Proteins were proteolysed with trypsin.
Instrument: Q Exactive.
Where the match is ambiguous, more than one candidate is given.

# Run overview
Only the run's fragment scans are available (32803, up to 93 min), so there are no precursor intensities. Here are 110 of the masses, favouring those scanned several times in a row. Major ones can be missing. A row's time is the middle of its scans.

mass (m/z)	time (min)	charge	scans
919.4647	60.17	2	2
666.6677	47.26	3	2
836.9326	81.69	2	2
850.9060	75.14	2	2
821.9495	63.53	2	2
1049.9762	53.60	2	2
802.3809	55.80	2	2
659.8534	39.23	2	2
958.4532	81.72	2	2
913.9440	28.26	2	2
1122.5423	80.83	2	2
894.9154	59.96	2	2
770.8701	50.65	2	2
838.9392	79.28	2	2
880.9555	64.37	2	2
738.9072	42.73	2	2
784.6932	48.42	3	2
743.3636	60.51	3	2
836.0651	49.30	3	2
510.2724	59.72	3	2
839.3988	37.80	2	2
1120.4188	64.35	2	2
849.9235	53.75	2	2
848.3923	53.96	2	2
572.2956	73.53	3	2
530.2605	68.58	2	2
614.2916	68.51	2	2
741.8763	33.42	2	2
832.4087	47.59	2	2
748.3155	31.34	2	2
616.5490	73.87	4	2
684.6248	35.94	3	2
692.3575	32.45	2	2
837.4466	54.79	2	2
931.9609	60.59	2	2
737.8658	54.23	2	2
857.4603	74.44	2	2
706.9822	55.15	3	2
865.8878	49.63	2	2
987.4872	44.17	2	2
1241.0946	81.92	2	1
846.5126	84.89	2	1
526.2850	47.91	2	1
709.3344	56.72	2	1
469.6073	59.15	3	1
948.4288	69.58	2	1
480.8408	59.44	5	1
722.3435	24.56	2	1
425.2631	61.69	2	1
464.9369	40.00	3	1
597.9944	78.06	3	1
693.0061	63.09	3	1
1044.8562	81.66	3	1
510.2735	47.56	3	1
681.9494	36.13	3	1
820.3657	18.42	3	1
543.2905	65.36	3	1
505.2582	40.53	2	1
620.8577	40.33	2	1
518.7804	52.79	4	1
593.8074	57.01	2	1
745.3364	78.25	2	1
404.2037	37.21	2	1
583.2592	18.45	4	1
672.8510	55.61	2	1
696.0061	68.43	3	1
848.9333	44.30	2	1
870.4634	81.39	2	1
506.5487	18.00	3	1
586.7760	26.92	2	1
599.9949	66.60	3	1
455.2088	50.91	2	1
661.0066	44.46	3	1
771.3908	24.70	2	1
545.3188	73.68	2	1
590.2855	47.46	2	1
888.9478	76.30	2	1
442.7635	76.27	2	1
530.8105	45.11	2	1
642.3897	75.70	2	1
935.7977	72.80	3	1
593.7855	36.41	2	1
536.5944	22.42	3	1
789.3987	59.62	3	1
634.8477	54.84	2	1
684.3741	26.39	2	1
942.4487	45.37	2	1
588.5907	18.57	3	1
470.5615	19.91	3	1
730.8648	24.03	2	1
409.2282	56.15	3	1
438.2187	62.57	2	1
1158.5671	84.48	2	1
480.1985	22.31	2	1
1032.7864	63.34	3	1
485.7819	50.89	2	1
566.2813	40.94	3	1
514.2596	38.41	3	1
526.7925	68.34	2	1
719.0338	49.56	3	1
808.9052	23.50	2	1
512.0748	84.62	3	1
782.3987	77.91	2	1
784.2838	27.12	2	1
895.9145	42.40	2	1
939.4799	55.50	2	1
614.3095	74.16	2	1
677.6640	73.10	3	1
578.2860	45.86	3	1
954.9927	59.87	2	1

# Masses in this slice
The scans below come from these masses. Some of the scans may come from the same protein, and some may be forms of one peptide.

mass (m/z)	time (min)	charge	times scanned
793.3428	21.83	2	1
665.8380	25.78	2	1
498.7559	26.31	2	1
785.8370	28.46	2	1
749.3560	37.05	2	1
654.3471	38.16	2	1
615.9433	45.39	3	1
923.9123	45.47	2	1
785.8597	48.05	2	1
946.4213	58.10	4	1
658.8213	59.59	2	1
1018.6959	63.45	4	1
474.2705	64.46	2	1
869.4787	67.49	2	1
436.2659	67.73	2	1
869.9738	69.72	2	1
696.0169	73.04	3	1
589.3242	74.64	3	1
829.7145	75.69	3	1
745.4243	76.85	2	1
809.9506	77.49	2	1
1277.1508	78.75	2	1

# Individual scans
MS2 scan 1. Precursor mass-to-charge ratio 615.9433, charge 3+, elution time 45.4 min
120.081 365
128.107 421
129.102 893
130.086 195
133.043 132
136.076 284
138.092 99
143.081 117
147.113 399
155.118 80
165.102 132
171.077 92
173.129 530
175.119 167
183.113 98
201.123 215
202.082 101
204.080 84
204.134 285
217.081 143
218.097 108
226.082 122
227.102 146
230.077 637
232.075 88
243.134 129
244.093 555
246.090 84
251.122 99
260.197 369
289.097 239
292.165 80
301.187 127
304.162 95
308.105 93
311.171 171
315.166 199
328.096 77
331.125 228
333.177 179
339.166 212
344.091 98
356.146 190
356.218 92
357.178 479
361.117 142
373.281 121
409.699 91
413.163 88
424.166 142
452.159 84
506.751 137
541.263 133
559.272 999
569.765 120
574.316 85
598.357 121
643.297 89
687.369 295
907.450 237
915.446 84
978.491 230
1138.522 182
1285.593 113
Peak assignments: {"147.113": "y1 +K", "204.134": "y2 +G", "333.177": "y3 +E", "559.272": "y5 +PE", "687.369": "y6 +K", "907.450": "y8 +GY", "978.491": "y9 +A", "1138.522": "y10 +C[Carbamidomethyl]", "569.765": "y10++", "1285.593": "y11 +F", "643.297": "y11++", "201.123": "b2 +VT", "129.102": "y1-H2O", "130.086": "y1-NH3", "315.166": "y3-H2O", "541.263": "y5-H2O", "183.113": "b2-H2O", "413.163": "b4-NH3", "173.129": "a2", "289.097": "int(C[Carbamidomethyl]AG)", "331.125": "int(TDN)", "356.146": "int(PEE)", "361.117": "int(DNM)", "452.159": "int(C[Carbamidomethyl]AGY)", "120.081": "Imm-F", "133.043": "Imm-C(cam)", "136.076": "Imm-Y"}
Possible identities:
1) VTDNMFC[Carbamidomethyl]AGYKPEEGK	99%

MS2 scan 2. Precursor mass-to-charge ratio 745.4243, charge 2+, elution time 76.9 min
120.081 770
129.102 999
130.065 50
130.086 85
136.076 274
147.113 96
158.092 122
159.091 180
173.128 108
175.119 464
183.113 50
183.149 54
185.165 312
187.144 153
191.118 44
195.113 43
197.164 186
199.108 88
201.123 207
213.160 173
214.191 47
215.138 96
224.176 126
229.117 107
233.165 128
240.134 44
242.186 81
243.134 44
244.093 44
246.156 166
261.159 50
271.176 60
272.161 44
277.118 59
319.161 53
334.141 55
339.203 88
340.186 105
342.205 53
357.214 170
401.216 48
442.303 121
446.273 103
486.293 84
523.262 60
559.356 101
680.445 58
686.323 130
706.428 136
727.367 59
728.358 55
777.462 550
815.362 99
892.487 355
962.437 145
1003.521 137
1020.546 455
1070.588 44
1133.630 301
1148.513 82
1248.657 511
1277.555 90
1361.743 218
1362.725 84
Peak assignments: {"175.119": "y1 +R", "446.273": "y4 +SAI", "559.356": "y5 +L", "706.428": "y6 +F", "777.462": "y7 +A", "892.487": "y8 +D", "1020.546": "y9 +Q", "1133.630": "y10 +I", "1248.657": "y11 +D", "1361.743": "y12 +L", "242.186": "b2 +KL", "357.214": "b3 +D", "158.092": "y1-NH3", "271.176": "y2-NH3", "1003.521": "y9-NH3", "224.176": "b2-H2O", "339.203": "b3-H2O", "340.186": "b3-NH3", "214.191": "a2", "173.128": "int(LS-CO)", "183.113": "int(LS-H2O)", "201.123": "int(LS)", "229.117": "int(LD)", "233.165": "int(FL-CO)", "244.093": "int(QD)", "261.159": "int(FL)", "272.161": "int(LSA)", "334.141": "int(DAF)", "120.081": "Imm-F"}
Possible identities:
1) KLDIQDAFLSAIR	99%
Apparently also in the isolation window: VIEWFEYSNFR [z=2] - b2 213.160, b3 342.205, y4 523.262, y5 686.323, y7 962.437, y8 1148.513, y9 1277.555

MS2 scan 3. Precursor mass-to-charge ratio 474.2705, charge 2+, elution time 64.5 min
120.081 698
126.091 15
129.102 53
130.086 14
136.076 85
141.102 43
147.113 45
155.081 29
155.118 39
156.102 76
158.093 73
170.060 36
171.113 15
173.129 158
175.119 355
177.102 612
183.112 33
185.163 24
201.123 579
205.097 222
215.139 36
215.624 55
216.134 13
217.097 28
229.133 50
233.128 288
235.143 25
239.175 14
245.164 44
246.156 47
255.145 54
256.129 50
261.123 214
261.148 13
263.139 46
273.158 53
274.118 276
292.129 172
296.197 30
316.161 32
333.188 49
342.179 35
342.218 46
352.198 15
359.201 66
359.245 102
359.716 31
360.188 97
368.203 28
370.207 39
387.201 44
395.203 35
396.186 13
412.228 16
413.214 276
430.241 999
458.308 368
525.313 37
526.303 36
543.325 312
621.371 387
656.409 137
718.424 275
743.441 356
Peak assignments: {"175.119": "y1 +R", "333.188": "y3 +GT", "430.241": "y4 +P", "215.624": "y4++", "543.325": "y5 +L", "656.409": "y6 +L", "743.441": "y7 +S", "205.097": "b2 +GF", "292.129": "b3 +S", "158.093": "y1-NH3", "316.161": "y3-NH3", "412.228": "y4-H2O", "413.214": "y4-NH3", "525.313": "y5-H2O", "526.303": "y5-NH3", "274.118": "b3-H2O", "387.201": "b4-H2O", "177.102": "a2", "155.081": "int(PG)", "173.129": "int(SL-CO)", "183.112": "int(SL-H2O)", "201.123": "int(SL)", "256.129": "int(PGT)", "120.081": "Imm-F"}
Possible identities:
1) GFSLLPGTR	99%

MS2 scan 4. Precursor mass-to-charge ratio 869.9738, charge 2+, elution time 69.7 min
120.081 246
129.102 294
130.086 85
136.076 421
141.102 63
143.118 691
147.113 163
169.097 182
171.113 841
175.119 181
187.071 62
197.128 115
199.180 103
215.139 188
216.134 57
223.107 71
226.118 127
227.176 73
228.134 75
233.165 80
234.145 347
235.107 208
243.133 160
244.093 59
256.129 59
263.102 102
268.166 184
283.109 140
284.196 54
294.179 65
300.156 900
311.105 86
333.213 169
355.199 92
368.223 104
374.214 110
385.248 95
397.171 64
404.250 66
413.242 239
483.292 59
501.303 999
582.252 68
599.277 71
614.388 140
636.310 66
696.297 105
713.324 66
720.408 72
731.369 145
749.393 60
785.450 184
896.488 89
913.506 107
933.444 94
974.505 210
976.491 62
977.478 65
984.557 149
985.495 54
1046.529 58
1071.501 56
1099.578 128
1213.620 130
Peak assignments: {"147.113": "y1 +K", "234.145": "y2 +S", "333.213": "y3 +V", "404.250": "y4 +A", "501.303": "y5 +P", "614.388": "y6 +L", "785.450": "y8 +GN", "913.506": "y9 +Q", "984.557": "y10 +A", "1099.578": "y11 +N[Deamidated]", "1213.620": "y12 +N", "171.113": "b2 +GI", "300.156": "b3 +E", "413.242": "b4 +I", "129.102": "y1-H2O", "130.086": "y1-NH3", "216.134": "y2-H2O", "483.292": "y5-H2O", "896.488": "y9-NH3", "143.118": "a2", "141.102": "int(PA-CO)", "169.097": "int(PA)", "187.071": "int(N[Deamidated]A)", "199.180": "int(IL-CO)", "215.139": "int(IE-CO)", "227.176": "int(IL)", "228.134": "int(LN)", "243.133": "int(IE)", "268.166": "int(PAV)", "355.199": "int(PAVS)"}
Possible identities:
1) GIEILNN[Deamidated]AQGNLPAVSK	98%

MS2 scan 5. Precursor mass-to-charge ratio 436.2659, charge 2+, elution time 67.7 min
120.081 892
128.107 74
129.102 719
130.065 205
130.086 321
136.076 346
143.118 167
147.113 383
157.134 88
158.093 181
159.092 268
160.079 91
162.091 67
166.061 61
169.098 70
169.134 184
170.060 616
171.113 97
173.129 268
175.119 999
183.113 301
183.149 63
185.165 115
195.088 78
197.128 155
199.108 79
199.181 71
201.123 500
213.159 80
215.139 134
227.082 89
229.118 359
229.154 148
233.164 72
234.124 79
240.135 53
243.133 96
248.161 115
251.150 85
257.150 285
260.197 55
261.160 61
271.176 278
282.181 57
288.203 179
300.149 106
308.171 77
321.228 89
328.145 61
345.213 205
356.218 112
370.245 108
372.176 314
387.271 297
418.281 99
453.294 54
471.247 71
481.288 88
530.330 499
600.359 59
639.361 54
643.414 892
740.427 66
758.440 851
Peak assignments: {"175.119": "y1 +R", "288.203": "y2 +L", "530.330": "y4 +EL", "643.414": "y5 +L", "229.118": "b2 +EV", "471.247": "b4 +LE", "158.093": "y1-NH3", "271.176": "y2-NH3", "201.123": "a2", "356.218": "int(LEL)"}
Possible identities:
1) EVLELLR	70%
2) something else	30%

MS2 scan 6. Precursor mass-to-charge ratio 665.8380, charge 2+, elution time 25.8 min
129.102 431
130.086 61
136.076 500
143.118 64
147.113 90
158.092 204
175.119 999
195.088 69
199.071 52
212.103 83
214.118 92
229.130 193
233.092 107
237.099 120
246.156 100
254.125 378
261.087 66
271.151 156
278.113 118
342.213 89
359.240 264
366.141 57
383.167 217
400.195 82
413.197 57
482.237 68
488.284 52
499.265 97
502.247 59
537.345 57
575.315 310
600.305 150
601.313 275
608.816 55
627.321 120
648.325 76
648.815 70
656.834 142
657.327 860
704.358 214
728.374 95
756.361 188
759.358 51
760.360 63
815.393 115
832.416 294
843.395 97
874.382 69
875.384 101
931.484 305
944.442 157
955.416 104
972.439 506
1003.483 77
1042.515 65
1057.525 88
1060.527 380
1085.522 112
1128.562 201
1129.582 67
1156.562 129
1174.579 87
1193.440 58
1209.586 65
Peak assignments: {"175.119": "y1 +R", "246.156": "y2 +A", "359.240": "y3 +L", "488.284": "y4 +E", "575.315": "y5 +S", "704.358": "y6 +E", "832.416": "y7 +Q", "931.484": "y8 +V", "1060.527": "y9 +E", "608.816": "y10++ +R", "271.151": "b2 +NR", "400.195": "b3 +E", "499.265": "b4 +V", "627.321": "b5 +Q", "756.361": "b6 +E", "843.395": "b7 +S", "972.439": "b8 +E", "1085.522": "b9 +L", "1156.562": "b10 +A", "158.092": "y1-NH3", "229.130": "y2-NH3", "342.213": "y3-NH3", "815.393": "y7-NH3", "1042.515": "y9-H2O", "600.305": "y10-NH3++", "254.125": "b2-NH3", "383.167": "b3-NH3", "482.237": "b4-NH3", "413.197": "b7-H2O++", "955.416": "b8-NH3", "728.374": "a6", "944.442": "a8", "1057.525": "a9", "1128.562": "a10", "656.834": "precursor-H2O++", "657.327": "precursor-NH3++"}
Possible identities:
1) NREVQESELAR	99%

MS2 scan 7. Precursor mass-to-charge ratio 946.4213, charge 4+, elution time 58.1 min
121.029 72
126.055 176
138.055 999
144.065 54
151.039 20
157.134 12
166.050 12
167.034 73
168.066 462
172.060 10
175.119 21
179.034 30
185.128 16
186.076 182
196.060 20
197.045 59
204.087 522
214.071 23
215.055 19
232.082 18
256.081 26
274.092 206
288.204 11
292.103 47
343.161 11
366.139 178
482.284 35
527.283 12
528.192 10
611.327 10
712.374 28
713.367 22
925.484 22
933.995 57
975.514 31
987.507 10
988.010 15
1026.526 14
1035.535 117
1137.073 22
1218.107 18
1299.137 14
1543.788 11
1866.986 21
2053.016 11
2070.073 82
Peak assignments: {"175.119": "y1 +R", "288.204": "y2 +I", "482.284": "y4 +GH", "611.327": "y5 +E", "712.374": "y6 +T", "185.128": "b2 +AI", "527.283": "b5 +IND", "713.367": "b6 +W", "157.134": "a2", "138.055": "HexNAc fragment", "144.065": "HexNAc fragment", "168.066": "HexNAc-2H2O", "186.076": "HexNAc-H2O", "204.087": "HexNAc", "274.092": "NeuAc-H2O", "292.103": "NeuAc", "366.139": "HexHexNAc", "528.192": "Hex2HexNAc", "933.995": "Y0++", "1035.535": "Y1++", "1137.073": "Y2++", "1218.107": "Y3++", "1299.137": "Y4++", "1866.986": "Y0", "2070.073": "Y1", "343.161": "int(IND)"}
Possible identities:
1) AIINDWISN[Glycan:HexNAc4Hex5NeuAc1]KTEGHIR selected as M+2	90%

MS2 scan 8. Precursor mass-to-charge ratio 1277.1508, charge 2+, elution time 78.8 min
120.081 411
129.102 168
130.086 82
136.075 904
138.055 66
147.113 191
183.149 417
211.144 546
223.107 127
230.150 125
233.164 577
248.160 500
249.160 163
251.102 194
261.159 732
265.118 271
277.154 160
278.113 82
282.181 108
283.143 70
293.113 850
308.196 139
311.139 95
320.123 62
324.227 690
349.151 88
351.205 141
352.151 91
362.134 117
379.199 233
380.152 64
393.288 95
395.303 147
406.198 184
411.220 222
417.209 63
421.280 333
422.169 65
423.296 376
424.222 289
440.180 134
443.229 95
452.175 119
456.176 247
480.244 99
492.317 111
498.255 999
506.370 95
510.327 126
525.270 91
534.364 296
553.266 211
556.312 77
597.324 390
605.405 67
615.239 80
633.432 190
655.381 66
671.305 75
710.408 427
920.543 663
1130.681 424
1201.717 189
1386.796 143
Peak assignments: {"147.113": "y1 +K", "248.160": "y2 +T", "411.220": "y3 +Y", "498.255": "y4 +S", "597.324": "y5 +V", "710.408": "y6 +L", "920.543": "y8 +PI", "1130.681": "y10 +PL", "1201.717": "y11 +A", "1386.796": "y13 +GQ", "261.159": "b2 +FL", "424.222": "b3 +Y", "553.266": "b4 +E", "129.102": "y1-H2O", "130.086": "y1-NH3", "230.150": "y2-H2O", "480.244": "y4-H2O", "233.164": "a2", "525.270": "a4", "183.149": "int(PL-CO)", "211.144": "int(PL)", "223.107": "int(YS-CO)", "249.160": "int(LY-CO)", "251.102": "int(YS)", "265.118": "int(YT)", "277.154": "int(LY)", "278.113": "int(NY)", "282.181": "int(APL)", "293.113": "int(YE)", "308.196": "int(PLP)", "324.227": "int(LPI)", "349.151": "int(YGQ)", "352.151": "int(SYT)", "406.198": "int(LYE)", "421.280": "int(PLPI)", "422.169": "int(SNYG)", "423.296": "int(PILV)", "452.175": "int(YSSN)", "456.176": "int(YEY)", "510.327": "int(PILVS)", "534.364": "int(PLPIL)", "633.432": "int(PLPILV)", "120.081": "Imm-F", "136.075": "Imm-Y"}
Possible identities:
1) FLYEYSSNYGQAPLPILVSYTK	99%

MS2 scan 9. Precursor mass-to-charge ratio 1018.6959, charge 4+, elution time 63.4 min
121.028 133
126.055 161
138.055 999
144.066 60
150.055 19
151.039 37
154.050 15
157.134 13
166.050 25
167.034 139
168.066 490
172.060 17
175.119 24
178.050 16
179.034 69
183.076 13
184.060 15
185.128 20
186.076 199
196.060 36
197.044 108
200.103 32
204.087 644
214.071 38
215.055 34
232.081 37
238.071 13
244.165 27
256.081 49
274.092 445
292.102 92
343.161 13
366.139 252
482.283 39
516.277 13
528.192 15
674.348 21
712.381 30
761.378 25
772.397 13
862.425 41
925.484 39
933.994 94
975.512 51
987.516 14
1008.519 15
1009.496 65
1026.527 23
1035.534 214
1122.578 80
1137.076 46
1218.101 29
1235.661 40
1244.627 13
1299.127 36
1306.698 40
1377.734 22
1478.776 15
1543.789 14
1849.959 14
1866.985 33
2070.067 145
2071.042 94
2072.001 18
Peak assignments: {"175.119": "y1 +R", "482.283": "y4 +GHI", "712.381": "y6 +TE", "185.128": "b2 +AI", "1009.496": "b9-H2O", "157.134": "a2", "138.055": "HexNAc fragment", "144.066": "HexNAc fragment", "168.066": "HexNAc-2H2O", "186.076": "HexNAc-H2O", "204.087": "HexNAc", "274.092": "NeuAc-H2O", "292.102": "NeuAc", "366.139": "HexHexNAc", "528.192": "Hex2HexNAc", "933.994": "Y0++", "1035.534": "Y1++", "1137.076": "Y2++", "1218.101": "Y3++", "1299.127": "Y4++", "1866.985": "Y0", "2070.067": "Y1", "343.161": "int(IND)"}
Possible identities:
1) AIINDWISN[Glycan:HexNAc4Hex5NeuAc2]KTEGHIR	90%

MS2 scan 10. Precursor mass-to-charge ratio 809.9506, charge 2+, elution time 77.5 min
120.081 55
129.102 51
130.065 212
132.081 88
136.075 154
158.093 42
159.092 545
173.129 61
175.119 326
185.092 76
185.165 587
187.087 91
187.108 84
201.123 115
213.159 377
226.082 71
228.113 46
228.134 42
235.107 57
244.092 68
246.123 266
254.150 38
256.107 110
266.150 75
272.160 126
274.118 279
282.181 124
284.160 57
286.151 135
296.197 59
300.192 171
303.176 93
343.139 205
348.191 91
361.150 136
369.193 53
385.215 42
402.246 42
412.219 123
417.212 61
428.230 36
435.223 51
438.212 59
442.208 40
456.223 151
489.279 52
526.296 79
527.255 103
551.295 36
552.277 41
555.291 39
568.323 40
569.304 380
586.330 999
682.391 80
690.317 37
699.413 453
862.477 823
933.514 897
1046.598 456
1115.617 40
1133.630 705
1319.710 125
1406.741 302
Peak assignments: {"175.119": "y1 +R", "303.176": "y2 +Q", "402.246": "y3 +V", "489.279": "y4 +S", "586.330": "y5 +P", "699.413": "y6 +L", "862.477": "y7 +Y", "933.514": "y8 +A", "1046.598": "y9 +L", "1133.630": "y10 +S", "1319.710": "y11 +W", "1406.741": "y12 +S", "213.159": "b2 +LV", "300.192": "b3 +S", "158.093": "y1-NH3", "286.151": "y2-NH3", "385.215": "y3-NH3", "568.323": "y5-H2O", "569.304": "y5-NH3", "682.391": "y6-NH3", "1115.617": "y10-H2O", "282.181": "b3-H2O", "555.291": "b5-H2O", "185.165": "a2", "173.129": "int(SL-CO)", "185.092": "int(PS)", "187.108": "int(VS)", "201.123": "int(SL)", "228.134": "int(VQ)", "235.107": "int(AY)", "246.123": "int(SW-CO)", "254.150": "int(SLA-H2O)", "256.107": "int(SW-H2O)", "266.150": "int(PSV-H2O)", "272.160": "int(SLA)", "274.118": "int(SW)", "284.160": "int(PSV)", "343.139": "int(SWS-H2O)", "348.191": "int(LAY)", "361.150": "int(SWS)", "412.219": "int(PSVQ)", "435.223": "int(SLAY)", "136.075": "Imm-Y", "159.092": "Imm-W"}
Possible identities:
1) LVSWSLAYLPSVQR	99%

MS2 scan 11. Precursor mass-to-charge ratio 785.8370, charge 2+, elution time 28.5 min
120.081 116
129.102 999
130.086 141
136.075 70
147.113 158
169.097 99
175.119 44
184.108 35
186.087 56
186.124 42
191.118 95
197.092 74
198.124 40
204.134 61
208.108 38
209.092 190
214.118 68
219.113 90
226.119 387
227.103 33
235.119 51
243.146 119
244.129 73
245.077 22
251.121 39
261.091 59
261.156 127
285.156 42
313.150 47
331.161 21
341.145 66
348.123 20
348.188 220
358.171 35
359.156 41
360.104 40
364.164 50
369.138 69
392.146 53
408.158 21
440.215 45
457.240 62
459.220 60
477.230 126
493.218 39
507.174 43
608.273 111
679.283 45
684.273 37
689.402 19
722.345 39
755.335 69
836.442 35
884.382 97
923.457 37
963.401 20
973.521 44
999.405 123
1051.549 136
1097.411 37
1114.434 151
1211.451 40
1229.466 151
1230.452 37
Peak assignments: {"147.113": "y1 +K", "261.156": "y2 +N", "348.188": "y3 +S", "477.230": "y4 +E", "608.273": "y5 +M", "755.335": "y6 +F", "884.382": "y7 +E", "999.405": "y8 +D", "1114.434": "y9 +N[Deamidated]", "1229.466": "y10 +D", "679.283": "y11++ +K", "214.118": "b2 +VN", "457.240": "b4 +KD", "963.401": "b8", "129.102": "y1-H2O", "130.086": "y1-NH3", "243.146": "y2-H2O", "244.129": "y2-NH3", "331.161": "y3-NH3", "459.220": "y4-H2O", "1097.411": "y9-NH3", "1211.451": "y10-H2O", "197.092": "b2-NH3", "440.215": "b4-NH3", "186.124": "a2", "348.123": "int(MES)", "358.171": "int(NKD)", "359.156": "int(KDN[Deamidated])", "360.104": "int(N[Deamidated]DE)", "392.146": "int(DEF)", "408.158": "int(EFM)", "507.174": "int(N[Deamidated]DEF)", "120.081": "Imm-F"}
Possible identities:
1) VNKDN[Deamidated]DEFMESNK	99%

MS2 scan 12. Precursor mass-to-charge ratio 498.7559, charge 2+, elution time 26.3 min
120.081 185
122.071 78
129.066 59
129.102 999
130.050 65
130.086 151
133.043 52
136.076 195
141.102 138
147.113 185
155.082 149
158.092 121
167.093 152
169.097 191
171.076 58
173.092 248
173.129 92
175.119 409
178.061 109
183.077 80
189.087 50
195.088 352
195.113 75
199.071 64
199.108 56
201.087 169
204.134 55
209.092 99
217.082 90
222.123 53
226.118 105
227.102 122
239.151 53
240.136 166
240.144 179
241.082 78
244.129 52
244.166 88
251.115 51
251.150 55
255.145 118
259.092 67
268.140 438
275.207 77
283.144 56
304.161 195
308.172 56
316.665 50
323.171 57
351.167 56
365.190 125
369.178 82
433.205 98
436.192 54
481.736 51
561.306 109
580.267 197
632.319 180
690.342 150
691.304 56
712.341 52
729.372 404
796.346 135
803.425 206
Peak assignments: {"175.119": "y1 +R", "436.192": "y3 +TC[Carbamidomethyl]", "632.319": "y5 +PV", "316.665": "y5++", "729.372": "y6 +P", "268.140": "b2 +[Gln->pyro-Glu]-QR", "365.190": "b3 +P", "561.306": "b5 +PV", "158.092": "y1-NH3", "712.341": "y6-NH3", "251.115": "b2-NH3", "323.171": "b6-NH3++", "240.144": "a2", "133.043": "Imm-C(cam)"}
Possible identities:
1) [Gln->pyro-Glu]-QRPPVTC[Carbamidomethyl]R	98%

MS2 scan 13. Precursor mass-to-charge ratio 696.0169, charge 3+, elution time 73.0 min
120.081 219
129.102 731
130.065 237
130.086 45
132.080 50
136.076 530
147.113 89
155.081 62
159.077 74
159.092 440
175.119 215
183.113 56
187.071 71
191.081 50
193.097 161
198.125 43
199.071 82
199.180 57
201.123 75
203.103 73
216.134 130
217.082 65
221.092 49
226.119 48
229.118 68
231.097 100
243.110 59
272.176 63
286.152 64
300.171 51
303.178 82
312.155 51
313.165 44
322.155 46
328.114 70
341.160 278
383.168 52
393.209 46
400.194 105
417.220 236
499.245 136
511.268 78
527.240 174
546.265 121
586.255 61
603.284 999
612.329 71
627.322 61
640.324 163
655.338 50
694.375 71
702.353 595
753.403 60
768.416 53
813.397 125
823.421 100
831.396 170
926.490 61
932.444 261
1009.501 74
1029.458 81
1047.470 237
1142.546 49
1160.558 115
Peak assignments: {"175.119": "y1 +R", "303.178": "y2 +Q", "417.220": "y3 +N", "546.265": "y4 +E", "603.284": "y5 +G", "702.353": "y6 +V", "831.396": "y7 +E", "932.444": "y8 +T", "1047.470": "y9 +D", "1160.558": "y10 +L", "159.077": "b2 +AS", "627.322": "b6", "813.397": "b7 +W", "926.490": "b8 +L", "286.152": "y2-NH3", "400.194": "y3-NH3", "586.255": "y5-NH3", "1029.458": "y9-H2O", "1142.546": "y10-H2O", "155.081": "int(PG)", "187.071": "int(GE)", "198.125": "int(SK-H2O)", "199.071": "int(DT-H2O)", "201.123": "int(LD-CO)", "203.103": "int(TE-CO)", "216.134": "int(SK)", "217.082": "int(DT)", "229.118": "int(LD)", "231.097": "int(TE)", "243.110": "int(NQ)", "272.176": "int(WL-CO)", "300.171": "int(WL)", "341.160": "int(PGW)", "527.240": "int(PGWW)", "640.324": "int(PGWWL)", "159.092": "Imm-W"}
Possible identities:
1) ASKPGWWLLDTEVGENQR	99%

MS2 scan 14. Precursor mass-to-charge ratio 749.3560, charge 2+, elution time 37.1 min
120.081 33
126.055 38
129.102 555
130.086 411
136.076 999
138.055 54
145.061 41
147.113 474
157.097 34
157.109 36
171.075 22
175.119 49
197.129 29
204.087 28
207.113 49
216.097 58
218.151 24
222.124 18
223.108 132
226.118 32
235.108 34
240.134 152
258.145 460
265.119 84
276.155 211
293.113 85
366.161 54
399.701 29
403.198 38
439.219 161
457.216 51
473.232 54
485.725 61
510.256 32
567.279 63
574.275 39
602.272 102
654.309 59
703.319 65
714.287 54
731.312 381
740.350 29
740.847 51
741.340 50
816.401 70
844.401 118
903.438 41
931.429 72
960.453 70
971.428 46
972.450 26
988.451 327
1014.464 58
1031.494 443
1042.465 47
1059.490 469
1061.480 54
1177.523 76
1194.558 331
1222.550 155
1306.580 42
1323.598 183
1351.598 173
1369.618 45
Peak assignments: {"147.113": "y1 +K", "276.155": "y2 +E", "439.219": "y3 +Y", "510.256": "y4 +A", "567.279": "y5 +G", "654.309": "y6 +S", "473.232": "b4", "602.272": "b5 +E", "731.312": "b6 +E", "366.161": "b6++", "844.401": "b7 +I", "931.429": "b8 +S", "988.451": "b9 +G", "1059.490": "b10 +A", "1222.550": "b11 +Y", "1351.598": "b12 +E", "129.102": "y1-H2O", "130.086": "y1-NH3", "258.145": "y2-H2O", "1323.598": "y12-H2O", "714.287": "b6-NH3", "457.216": "b8-H2O++", "971.428": "b9-NH3", "485.725": "b9-H2O++", "1042.465": "b10-NH3", "574.275": "a5", "703.319": "a6", "816.401": "a7", "903.438": "a8", "960.453": "a9", "1031.494": "a10", "1194.558": "a11", "740.350": "precursor-H2O++", "740.847": "precursor-NH3++", "145.061": "int(SG)", "157.097": "int(GV)", "207.113": "int(AY-CO)", "216.097": "int(SGA)", "235.108": "int(AY)", "265.119": "int(YE-CO)", "293.113": "int(YE)", "136.076": "Imm-Y"}
Possible identities:
1) RGVC[Carbamidomethyl]EEISGAYEK	99%

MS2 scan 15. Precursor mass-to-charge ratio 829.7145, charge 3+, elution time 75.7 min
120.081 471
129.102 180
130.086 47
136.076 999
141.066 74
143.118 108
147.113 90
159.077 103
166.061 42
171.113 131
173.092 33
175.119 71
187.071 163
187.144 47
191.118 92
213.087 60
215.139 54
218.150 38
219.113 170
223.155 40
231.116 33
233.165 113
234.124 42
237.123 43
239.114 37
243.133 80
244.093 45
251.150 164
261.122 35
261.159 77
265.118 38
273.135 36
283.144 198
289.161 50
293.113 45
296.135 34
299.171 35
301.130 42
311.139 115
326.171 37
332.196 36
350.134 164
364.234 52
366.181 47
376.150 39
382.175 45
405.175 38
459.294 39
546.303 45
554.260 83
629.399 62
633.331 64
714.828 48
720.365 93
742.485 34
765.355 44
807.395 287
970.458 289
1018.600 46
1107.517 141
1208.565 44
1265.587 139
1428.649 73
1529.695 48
Peak assignments: {"175.119": "y1 +R", "289.161": "y3 +GG", "546.303": "y6 +GSL", "633.331": "y7 +S", "720.365": "y8 +S", "807.395": "y9 +S", "970.458": "y10 +Y", "1107.517": "y11 +H", "554.260": "y11++", "1208.565": "y12 +T", "1265.587": "y13 +G", "1428.649": "y14 +Y", "714.828": "y14++", "1529.695": "y15 +T", "765.355": "y15++", "187.071": "b2 +GE", "350.134": "b3 +Y", "159.077": "a2", "143.118": "int(LG-CO)", "171.113": "int(LG)", "191.118": "int(FA-CO)", "215.139": "int(LE-CO)", "219.113": "int(FA)", "233.165": "int(FL-CO)", "237.123": "int(TY-CO)", "239.114": "int(TH)", "243.133": "int(LE)", "261.159": "int(FL)", "265.118": "int(TY)", "273.135": "int(HY-CO)", "283.144": "int(YF-CO)", "293.113": "int(EY)", "296.135": "int(GTH)", "301.130": "int(HY)", "311.139": "int(YF)", "332.196": "int(AFL)", "366.181": "int(FAF)", "382.175": "int(YFA)", "120.081": "Imm-F", "136.076": "Imm-Y"}
Possible identities:
1) GEYFAFLETYGTHYSSSGSLGGR selected as M+1	99%

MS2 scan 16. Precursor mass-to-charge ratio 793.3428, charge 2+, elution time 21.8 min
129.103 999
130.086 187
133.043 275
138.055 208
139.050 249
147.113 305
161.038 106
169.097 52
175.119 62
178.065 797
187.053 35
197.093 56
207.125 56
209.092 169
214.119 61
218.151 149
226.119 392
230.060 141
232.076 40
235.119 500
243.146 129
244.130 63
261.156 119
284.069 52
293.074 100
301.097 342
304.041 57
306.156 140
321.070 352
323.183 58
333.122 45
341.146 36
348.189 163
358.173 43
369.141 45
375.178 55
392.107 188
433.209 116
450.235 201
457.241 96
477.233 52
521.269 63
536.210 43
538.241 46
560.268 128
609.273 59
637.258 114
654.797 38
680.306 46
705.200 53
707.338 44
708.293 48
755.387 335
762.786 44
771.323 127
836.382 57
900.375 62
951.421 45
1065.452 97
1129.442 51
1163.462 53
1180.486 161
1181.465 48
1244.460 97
Relative to scan 11, the neutral mass is about 15.01 Da heavier. The peaks in common include scan 11's b2, b4, y1, y2, y3 and y4. Shifted by that mass: scan 11's y9 to 1129.442, y10 to 1244.460.
Peak assignments: {"147.113": "y1 +K", "261.156": "y2 +N", "348.189": "y3 +S", "477.233": "y4 +E", "771.323": "y6 +FM[Oxidation]", "900.375": "y7 +E", "1129.442": "y9 +ND", "1244.460": "y10 +D", "214.119": "b2 +VN", "457.241": "b4 +KD", "129.103": "y1-H2O", "130.086": "y1-NH3", "243.146": "y2-H2O", "244.130": "y2-NH3", "560.268": "y5-CH4SO", "707.338": "y6-CH4SO", "836.382": "y7-CH4SO", "1065.452": "y9-CH4SO", "197.093": "b2-NH3"}
Possible identities:
1) VNKDNDEFM[Oxidation]ESNK	99%

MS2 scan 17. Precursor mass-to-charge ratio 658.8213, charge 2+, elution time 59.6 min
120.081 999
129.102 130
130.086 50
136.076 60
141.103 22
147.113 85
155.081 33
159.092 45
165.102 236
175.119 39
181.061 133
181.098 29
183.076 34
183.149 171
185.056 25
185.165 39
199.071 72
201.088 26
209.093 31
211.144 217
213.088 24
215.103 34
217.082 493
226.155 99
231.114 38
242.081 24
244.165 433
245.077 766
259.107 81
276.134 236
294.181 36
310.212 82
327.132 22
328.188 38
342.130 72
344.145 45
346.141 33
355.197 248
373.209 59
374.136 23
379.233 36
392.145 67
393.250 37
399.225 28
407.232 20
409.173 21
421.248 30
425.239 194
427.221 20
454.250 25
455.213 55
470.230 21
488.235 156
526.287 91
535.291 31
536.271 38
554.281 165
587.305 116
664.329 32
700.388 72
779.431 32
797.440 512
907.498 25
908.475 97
Peak assignments: {"147.113": "y1 +K", "244.165": "y2 +P", "373.209": "y3 +E", "488.235": "y4 +D", "587.305": "y5 +V", "700.388": "y6 +L", "797.440": "y7 +P", "399.225": "y7++", "245.077": "b2 +DE", "392.145": "b3 +F", "129.102": "y1-H2O", "130.086": "y1-NH3", "226.155": "y2-H2O", "355.197": "y3-H2O", "470.230": "y4-H2O", "779.431": "y7-H2O", "908.475": "y8-NH3", "454.250": "y8-H2O++", "374.136": "b3-H2O", "217.082": "a2", "183.149": "int(PL-CO)", "211.144": "int(PL)", "215.103": "int(VD)", "276.134": "int(FQ)", "310.212": "int(PLV)", "328.188": "int(LVD)", "342.130": "int(DEP)", "344.145": "int(VDE)", "425.239": "int(PLVD)", "554.281": "int(PLVDE)", "120.081": "Imm-F"}
Possible identities:
1) DEFQPLVDEPK	99%

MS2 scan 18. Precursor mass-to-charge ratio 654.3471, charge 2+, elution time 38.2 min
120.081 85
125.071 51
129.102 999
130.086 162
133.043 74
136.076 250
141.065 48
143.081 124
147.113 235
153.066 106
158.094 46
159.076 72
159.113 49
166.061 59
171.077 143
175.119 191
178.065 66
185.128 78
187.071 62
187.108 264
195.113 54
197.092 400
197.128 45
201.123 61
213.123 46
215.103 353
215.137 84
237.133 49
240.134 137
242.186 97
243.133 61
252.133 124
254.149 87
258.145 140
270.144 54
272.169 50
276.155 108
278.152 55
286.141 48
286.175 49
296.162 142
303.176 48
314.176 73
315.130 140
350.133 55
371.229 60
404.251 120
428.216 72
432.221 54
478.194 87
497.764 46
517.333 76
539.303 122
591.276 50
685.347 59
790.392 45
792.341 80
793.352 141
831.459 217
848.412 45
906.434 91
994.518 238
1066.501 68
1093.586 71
Peak assignments: {"147.113": "y1 +K", "276.155": "y2 +E", "790.392": "y7", "1066.501": "y9 +EF", "242.186": "b2 +LK", "371.229": "b3 +E", "129.102": "y1-H2O", "130.086": "y1-NH3", "258.145": "y2-H2O", "120.081": "Imm-F"}
Possible identities:
1) LKEFGNTLEEK	85%
2) something else	15%

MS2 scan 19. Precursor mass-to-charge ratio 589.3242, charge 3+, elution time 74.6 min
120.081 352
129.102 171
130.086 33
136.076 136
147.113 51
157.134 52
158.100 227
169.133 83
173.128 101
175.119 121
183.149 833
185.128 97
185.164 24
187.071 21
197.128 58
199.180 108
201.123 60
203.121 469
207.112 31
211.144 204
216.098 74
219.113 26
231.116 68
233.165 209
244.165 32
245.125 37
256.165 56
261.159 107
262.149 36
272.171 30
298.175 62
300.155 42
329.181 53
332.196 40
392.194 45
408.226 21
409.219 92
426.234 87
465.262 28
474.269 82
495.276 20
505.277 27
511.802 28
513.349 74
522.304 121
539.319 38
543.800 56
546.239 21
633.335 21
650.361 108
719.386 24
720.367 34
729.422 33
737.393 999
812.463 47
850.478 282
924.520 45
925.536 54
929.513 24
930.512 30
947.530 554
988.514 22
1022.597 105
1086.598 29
Peak assignments: {"175.119": "y1 +R", "272.171": "y2 +P", "513.349": "y4 +KL", "729.422": "y6 +TD", "495.276": "y8++ +IM[Oxidation]", "1086.598": "y9 +P", "543.800": "y9++", "261.159": "b2 +IF", "332.196": "b3 +A", "812.463": "y7-CH4SO", "1022.597": "y9-CH4SO", "511.802": "y9-CH4SO++", "233.165": "a2", "120.081": "Imm-F", "136.076": "Imm-Y"}
Possible identities:
1) IFALAYPIM[Oxidation]TDKLPR selected as M+1	55%
2) something else	45%

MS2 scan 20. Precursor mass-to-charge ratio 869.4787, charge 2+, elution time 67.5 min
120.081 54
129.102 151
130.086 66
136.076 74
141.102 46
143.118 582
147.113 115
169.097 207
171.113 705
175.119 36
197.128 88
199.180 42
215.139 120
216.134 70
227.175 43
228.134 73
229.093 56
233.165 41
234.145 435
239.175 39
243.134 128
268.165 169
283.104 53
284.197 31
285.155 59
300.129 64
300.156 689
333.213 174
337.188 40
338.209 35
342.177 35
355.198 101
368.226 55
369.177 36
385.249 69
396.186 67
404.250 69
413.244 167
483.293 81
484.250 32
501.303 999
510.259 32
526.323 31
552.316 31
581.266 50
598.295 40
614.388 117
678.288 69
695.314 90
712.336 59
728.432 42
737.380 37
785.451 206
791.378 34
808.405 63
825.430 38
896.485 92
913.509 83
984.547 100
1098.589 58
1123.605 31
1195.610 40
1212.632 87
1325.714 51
Compared with scan 4, the neutral mass is about 0.99 Da lighter. The peaks in common include scan 4's y2, y3, y4, y5, y6, y8, y9 and y10. Moved by the same mass: scan 4's y11 to 1098.589, y12 to 1212.632.
Peak assignments: {"147.113": "y1 +K", "234.145": "y2 +S", "333.213": "y3 +V", "404.250": "y4 +A", "501.303": "y5 +P", "614.388": "y6 +L", "728.432": "y7 +N", "785.451": "y8 +G", "913.509": "y9 +Q", "984.547": "y10 +A", "1098.589": "y11 +N", "1212.632": "y12 +N", "1325.714": "y13 +L", "171.113": "b2 +GI", "300.156": "b3 +E", "526.323": "b5 +IL", "129.102": "y1-H2O", "130.086": "y1-NH3", "216.134": "y2-H2O", "483.293": "y5-H2O", "896.485": "y9-NH3", "1195.610": "y12-NH3", "737.380": "b7-NH3", "143.118": "a2", "141.102": "int(PA-CO)", "169.097": "int(PA)", "199.180": "int(IL-CO)", "215.139": "int(IE-CO)", "227.175": "int(IL)", "228.134": "int(LN)", "229.093": "int(NN)", "243.134": "int(IE)", "268.165": "int(PAV)", "285.155": "int(GNL)", "300.129": "int(NNA)", "342.177": "int(LNN)", "355.198": "int(PAVS)"}
Possible identities:
1) GIEILNNAQGNLPAVSK	99%

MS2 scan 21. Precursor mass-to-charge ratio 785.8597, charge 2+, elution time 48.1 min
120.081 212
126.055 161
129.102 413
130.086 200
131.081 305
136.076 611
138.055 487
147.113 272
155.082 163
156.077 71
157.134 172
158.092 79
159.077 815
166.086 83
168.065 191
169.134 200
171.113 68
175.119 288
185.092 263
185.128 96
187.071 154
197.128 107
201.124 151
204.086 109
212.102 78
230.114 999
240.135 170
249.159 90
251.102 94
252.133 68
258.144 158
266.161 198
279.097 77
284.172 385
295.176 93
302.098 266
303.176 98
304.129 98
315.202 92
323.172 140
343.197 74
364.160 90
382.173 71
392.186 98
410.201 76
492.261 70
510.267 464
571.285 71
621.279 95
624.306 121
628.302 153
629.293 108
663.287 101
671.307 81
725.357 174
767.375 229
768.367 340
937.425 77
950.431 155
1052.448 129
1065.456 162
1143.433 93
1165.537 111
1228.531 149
Peak assignments: {"147.113": "y1 +K", "284.172": "y2 +H", "510.267": "y4 +PE", "624.306": "y5 +N", "950.431": "y7 +YY", "1065.456": "y8 +D", "1228.531": "y9 +Y", "671.307": "y10++ +L", "159.077": "b2 +SA", "230.114": "b3 +A", "343.197": "b4 +L", "621.279": "b6 +YD", "129.102": "y1-H2O", "130.086": "y1-NH3", "266.161": "y2-H2O", "492.261": "y4-H2O", "212.102": "b3-H2O", "131.081": "a2", "315.202": "a4", "157.134": "int(AL-CO)", "185.128": "int(AL)", "251.102": "int(YD-CO)", "279.097": "int(YD)", "364.160": "int(PEH)", "136.076": "Imm-Y"}
Possible identities:
1) SAALYDYYNPEHK	99%

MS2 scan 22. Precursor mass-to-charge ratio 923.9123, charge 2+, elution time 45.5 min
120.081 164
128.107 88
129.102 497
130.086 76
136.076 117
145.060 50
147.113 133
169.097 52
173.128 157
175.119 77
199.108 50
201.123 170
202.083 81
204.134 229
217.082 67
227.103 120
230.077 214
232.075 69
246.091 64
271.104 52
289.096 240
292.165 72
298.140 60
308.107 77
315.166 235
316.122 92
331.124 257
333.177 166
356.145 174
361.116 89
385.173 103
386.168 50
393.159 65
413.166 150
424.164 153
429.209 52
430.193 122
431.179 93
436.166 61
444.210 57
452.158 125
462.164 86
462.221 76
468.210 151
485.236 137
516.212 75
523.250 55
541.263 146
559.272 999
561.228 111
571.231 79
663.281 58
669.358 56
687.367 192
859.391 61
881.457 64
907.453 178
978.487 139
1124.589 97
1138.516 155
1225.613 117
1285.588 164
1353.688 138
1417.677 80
Peak assignments: {"147.113": "y1 +K", "204.134": "y2 +G", "333.177": "y3 +E", "462.221": "y4 +E", "559.272": "y5 +P", "687.367": "y6 +K", "907.453": "y8 +GY", "978.487": "y9 +A", "1138.516": "y10 +C[Carbamidomethyl]", "1285.588": "y11 +F", "201.123": "b2 +VT", "430.193": "b4 +DN", "561.228": "b5 +M", "129.102": "y1-H2O", "130.086": "y1-NH3", "315.166": "y3-H2O", "444.210": "y4-H2O", "541.263": "y5-H2O", "669.358": "y6-H2O", "298.140": "b3-H2O", "413.166": "b4-NH3", "173.128": "a2", "199.108": "int(PE-CO)", "202.083": "int(DN-CO)", "217.082": "int(TD)", "227.103": "int(PE)", "230.077": "int(DN)", "232.075": "int(C[Carbamidomethyl]A)", "246.091": "int(NM)", "289.096": "int(C[Carbamidomethyl]AG)", "292.165": "int(YK)", "308.107": "int(FC[Carbamidomethyl])", "331.124": "int(TDN)", "356.145": "int(PEE)", "361.116": "int(DNM)", "393.159": "int(NMF)", "436.166": "int(FC[Carbamidomethyl]AG)", "452.158": "int(C[Carbamidomethyl]AGY)", "462.164": "int(TDNM)", "120.081": "Imm-F", "136.076": "Imm-Y"}
Possible identities:
1) VTDNMFC[Carbamidomethyl]AGYKPEEGK selected as M+1	99%

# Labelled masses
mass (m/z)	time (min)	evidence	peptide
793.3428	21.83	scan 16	VNKDNDEFM[Oxidation]ESNK
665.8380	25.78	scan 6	NREVQESELAR
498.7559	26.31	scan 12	[Gln->pyro-Glu]-QRPPVTC[Carbamidomethyl]R
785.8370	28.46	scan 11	VNKDN[Deamidated]DEFMESNK
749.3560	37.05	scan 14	RGVC[Carbamidomethyl]EEISGAYEK
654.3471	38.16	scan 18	LKEFGNTLEEK
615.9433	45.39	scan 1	VTDNMFC[Carbamidomethyl]AGYKPEEGK
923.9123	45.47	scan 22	VTDNMFC[Carbamidomethyl]AGYKPEEGK selected as M+1
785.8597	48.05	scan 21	SAALYDYYNPEHK
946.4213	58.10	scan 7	AIINDWISN[Glycan:HexNAc4Hex5NeuAc1]KTEGHIR selected as M+2
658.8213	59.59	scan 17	DEFQPLVDEPK
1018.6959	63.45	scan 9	AIINDWISN[Glycan:HexNAc4Hex5NeuAc2]KTEGHIR
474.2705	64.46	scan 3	GFSLLPGTR
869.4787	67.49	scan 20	GIEILNNAQGNLPAVSK
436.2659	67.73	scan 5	EVLELLR (uncertain)
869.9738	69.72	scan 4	GIEILNN[Deamidated]AQGNLPAVSK
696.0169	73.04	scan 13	ASKPGWWLLDTEVGENQR
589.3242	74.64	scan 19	IFALAYPIM[Oxidation]TDKLPR selected as M+1 (uncertain)
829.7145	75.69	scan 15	GEYFAFLETYGTHYSSSGSLGGR selected as M+1
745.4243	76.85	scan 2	KLDIQDAFLSAIR
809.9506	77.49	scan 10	LVSWSLAYLPSVQR
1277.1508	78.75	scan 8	FLYEYSSNYGQAPLPILVSYTK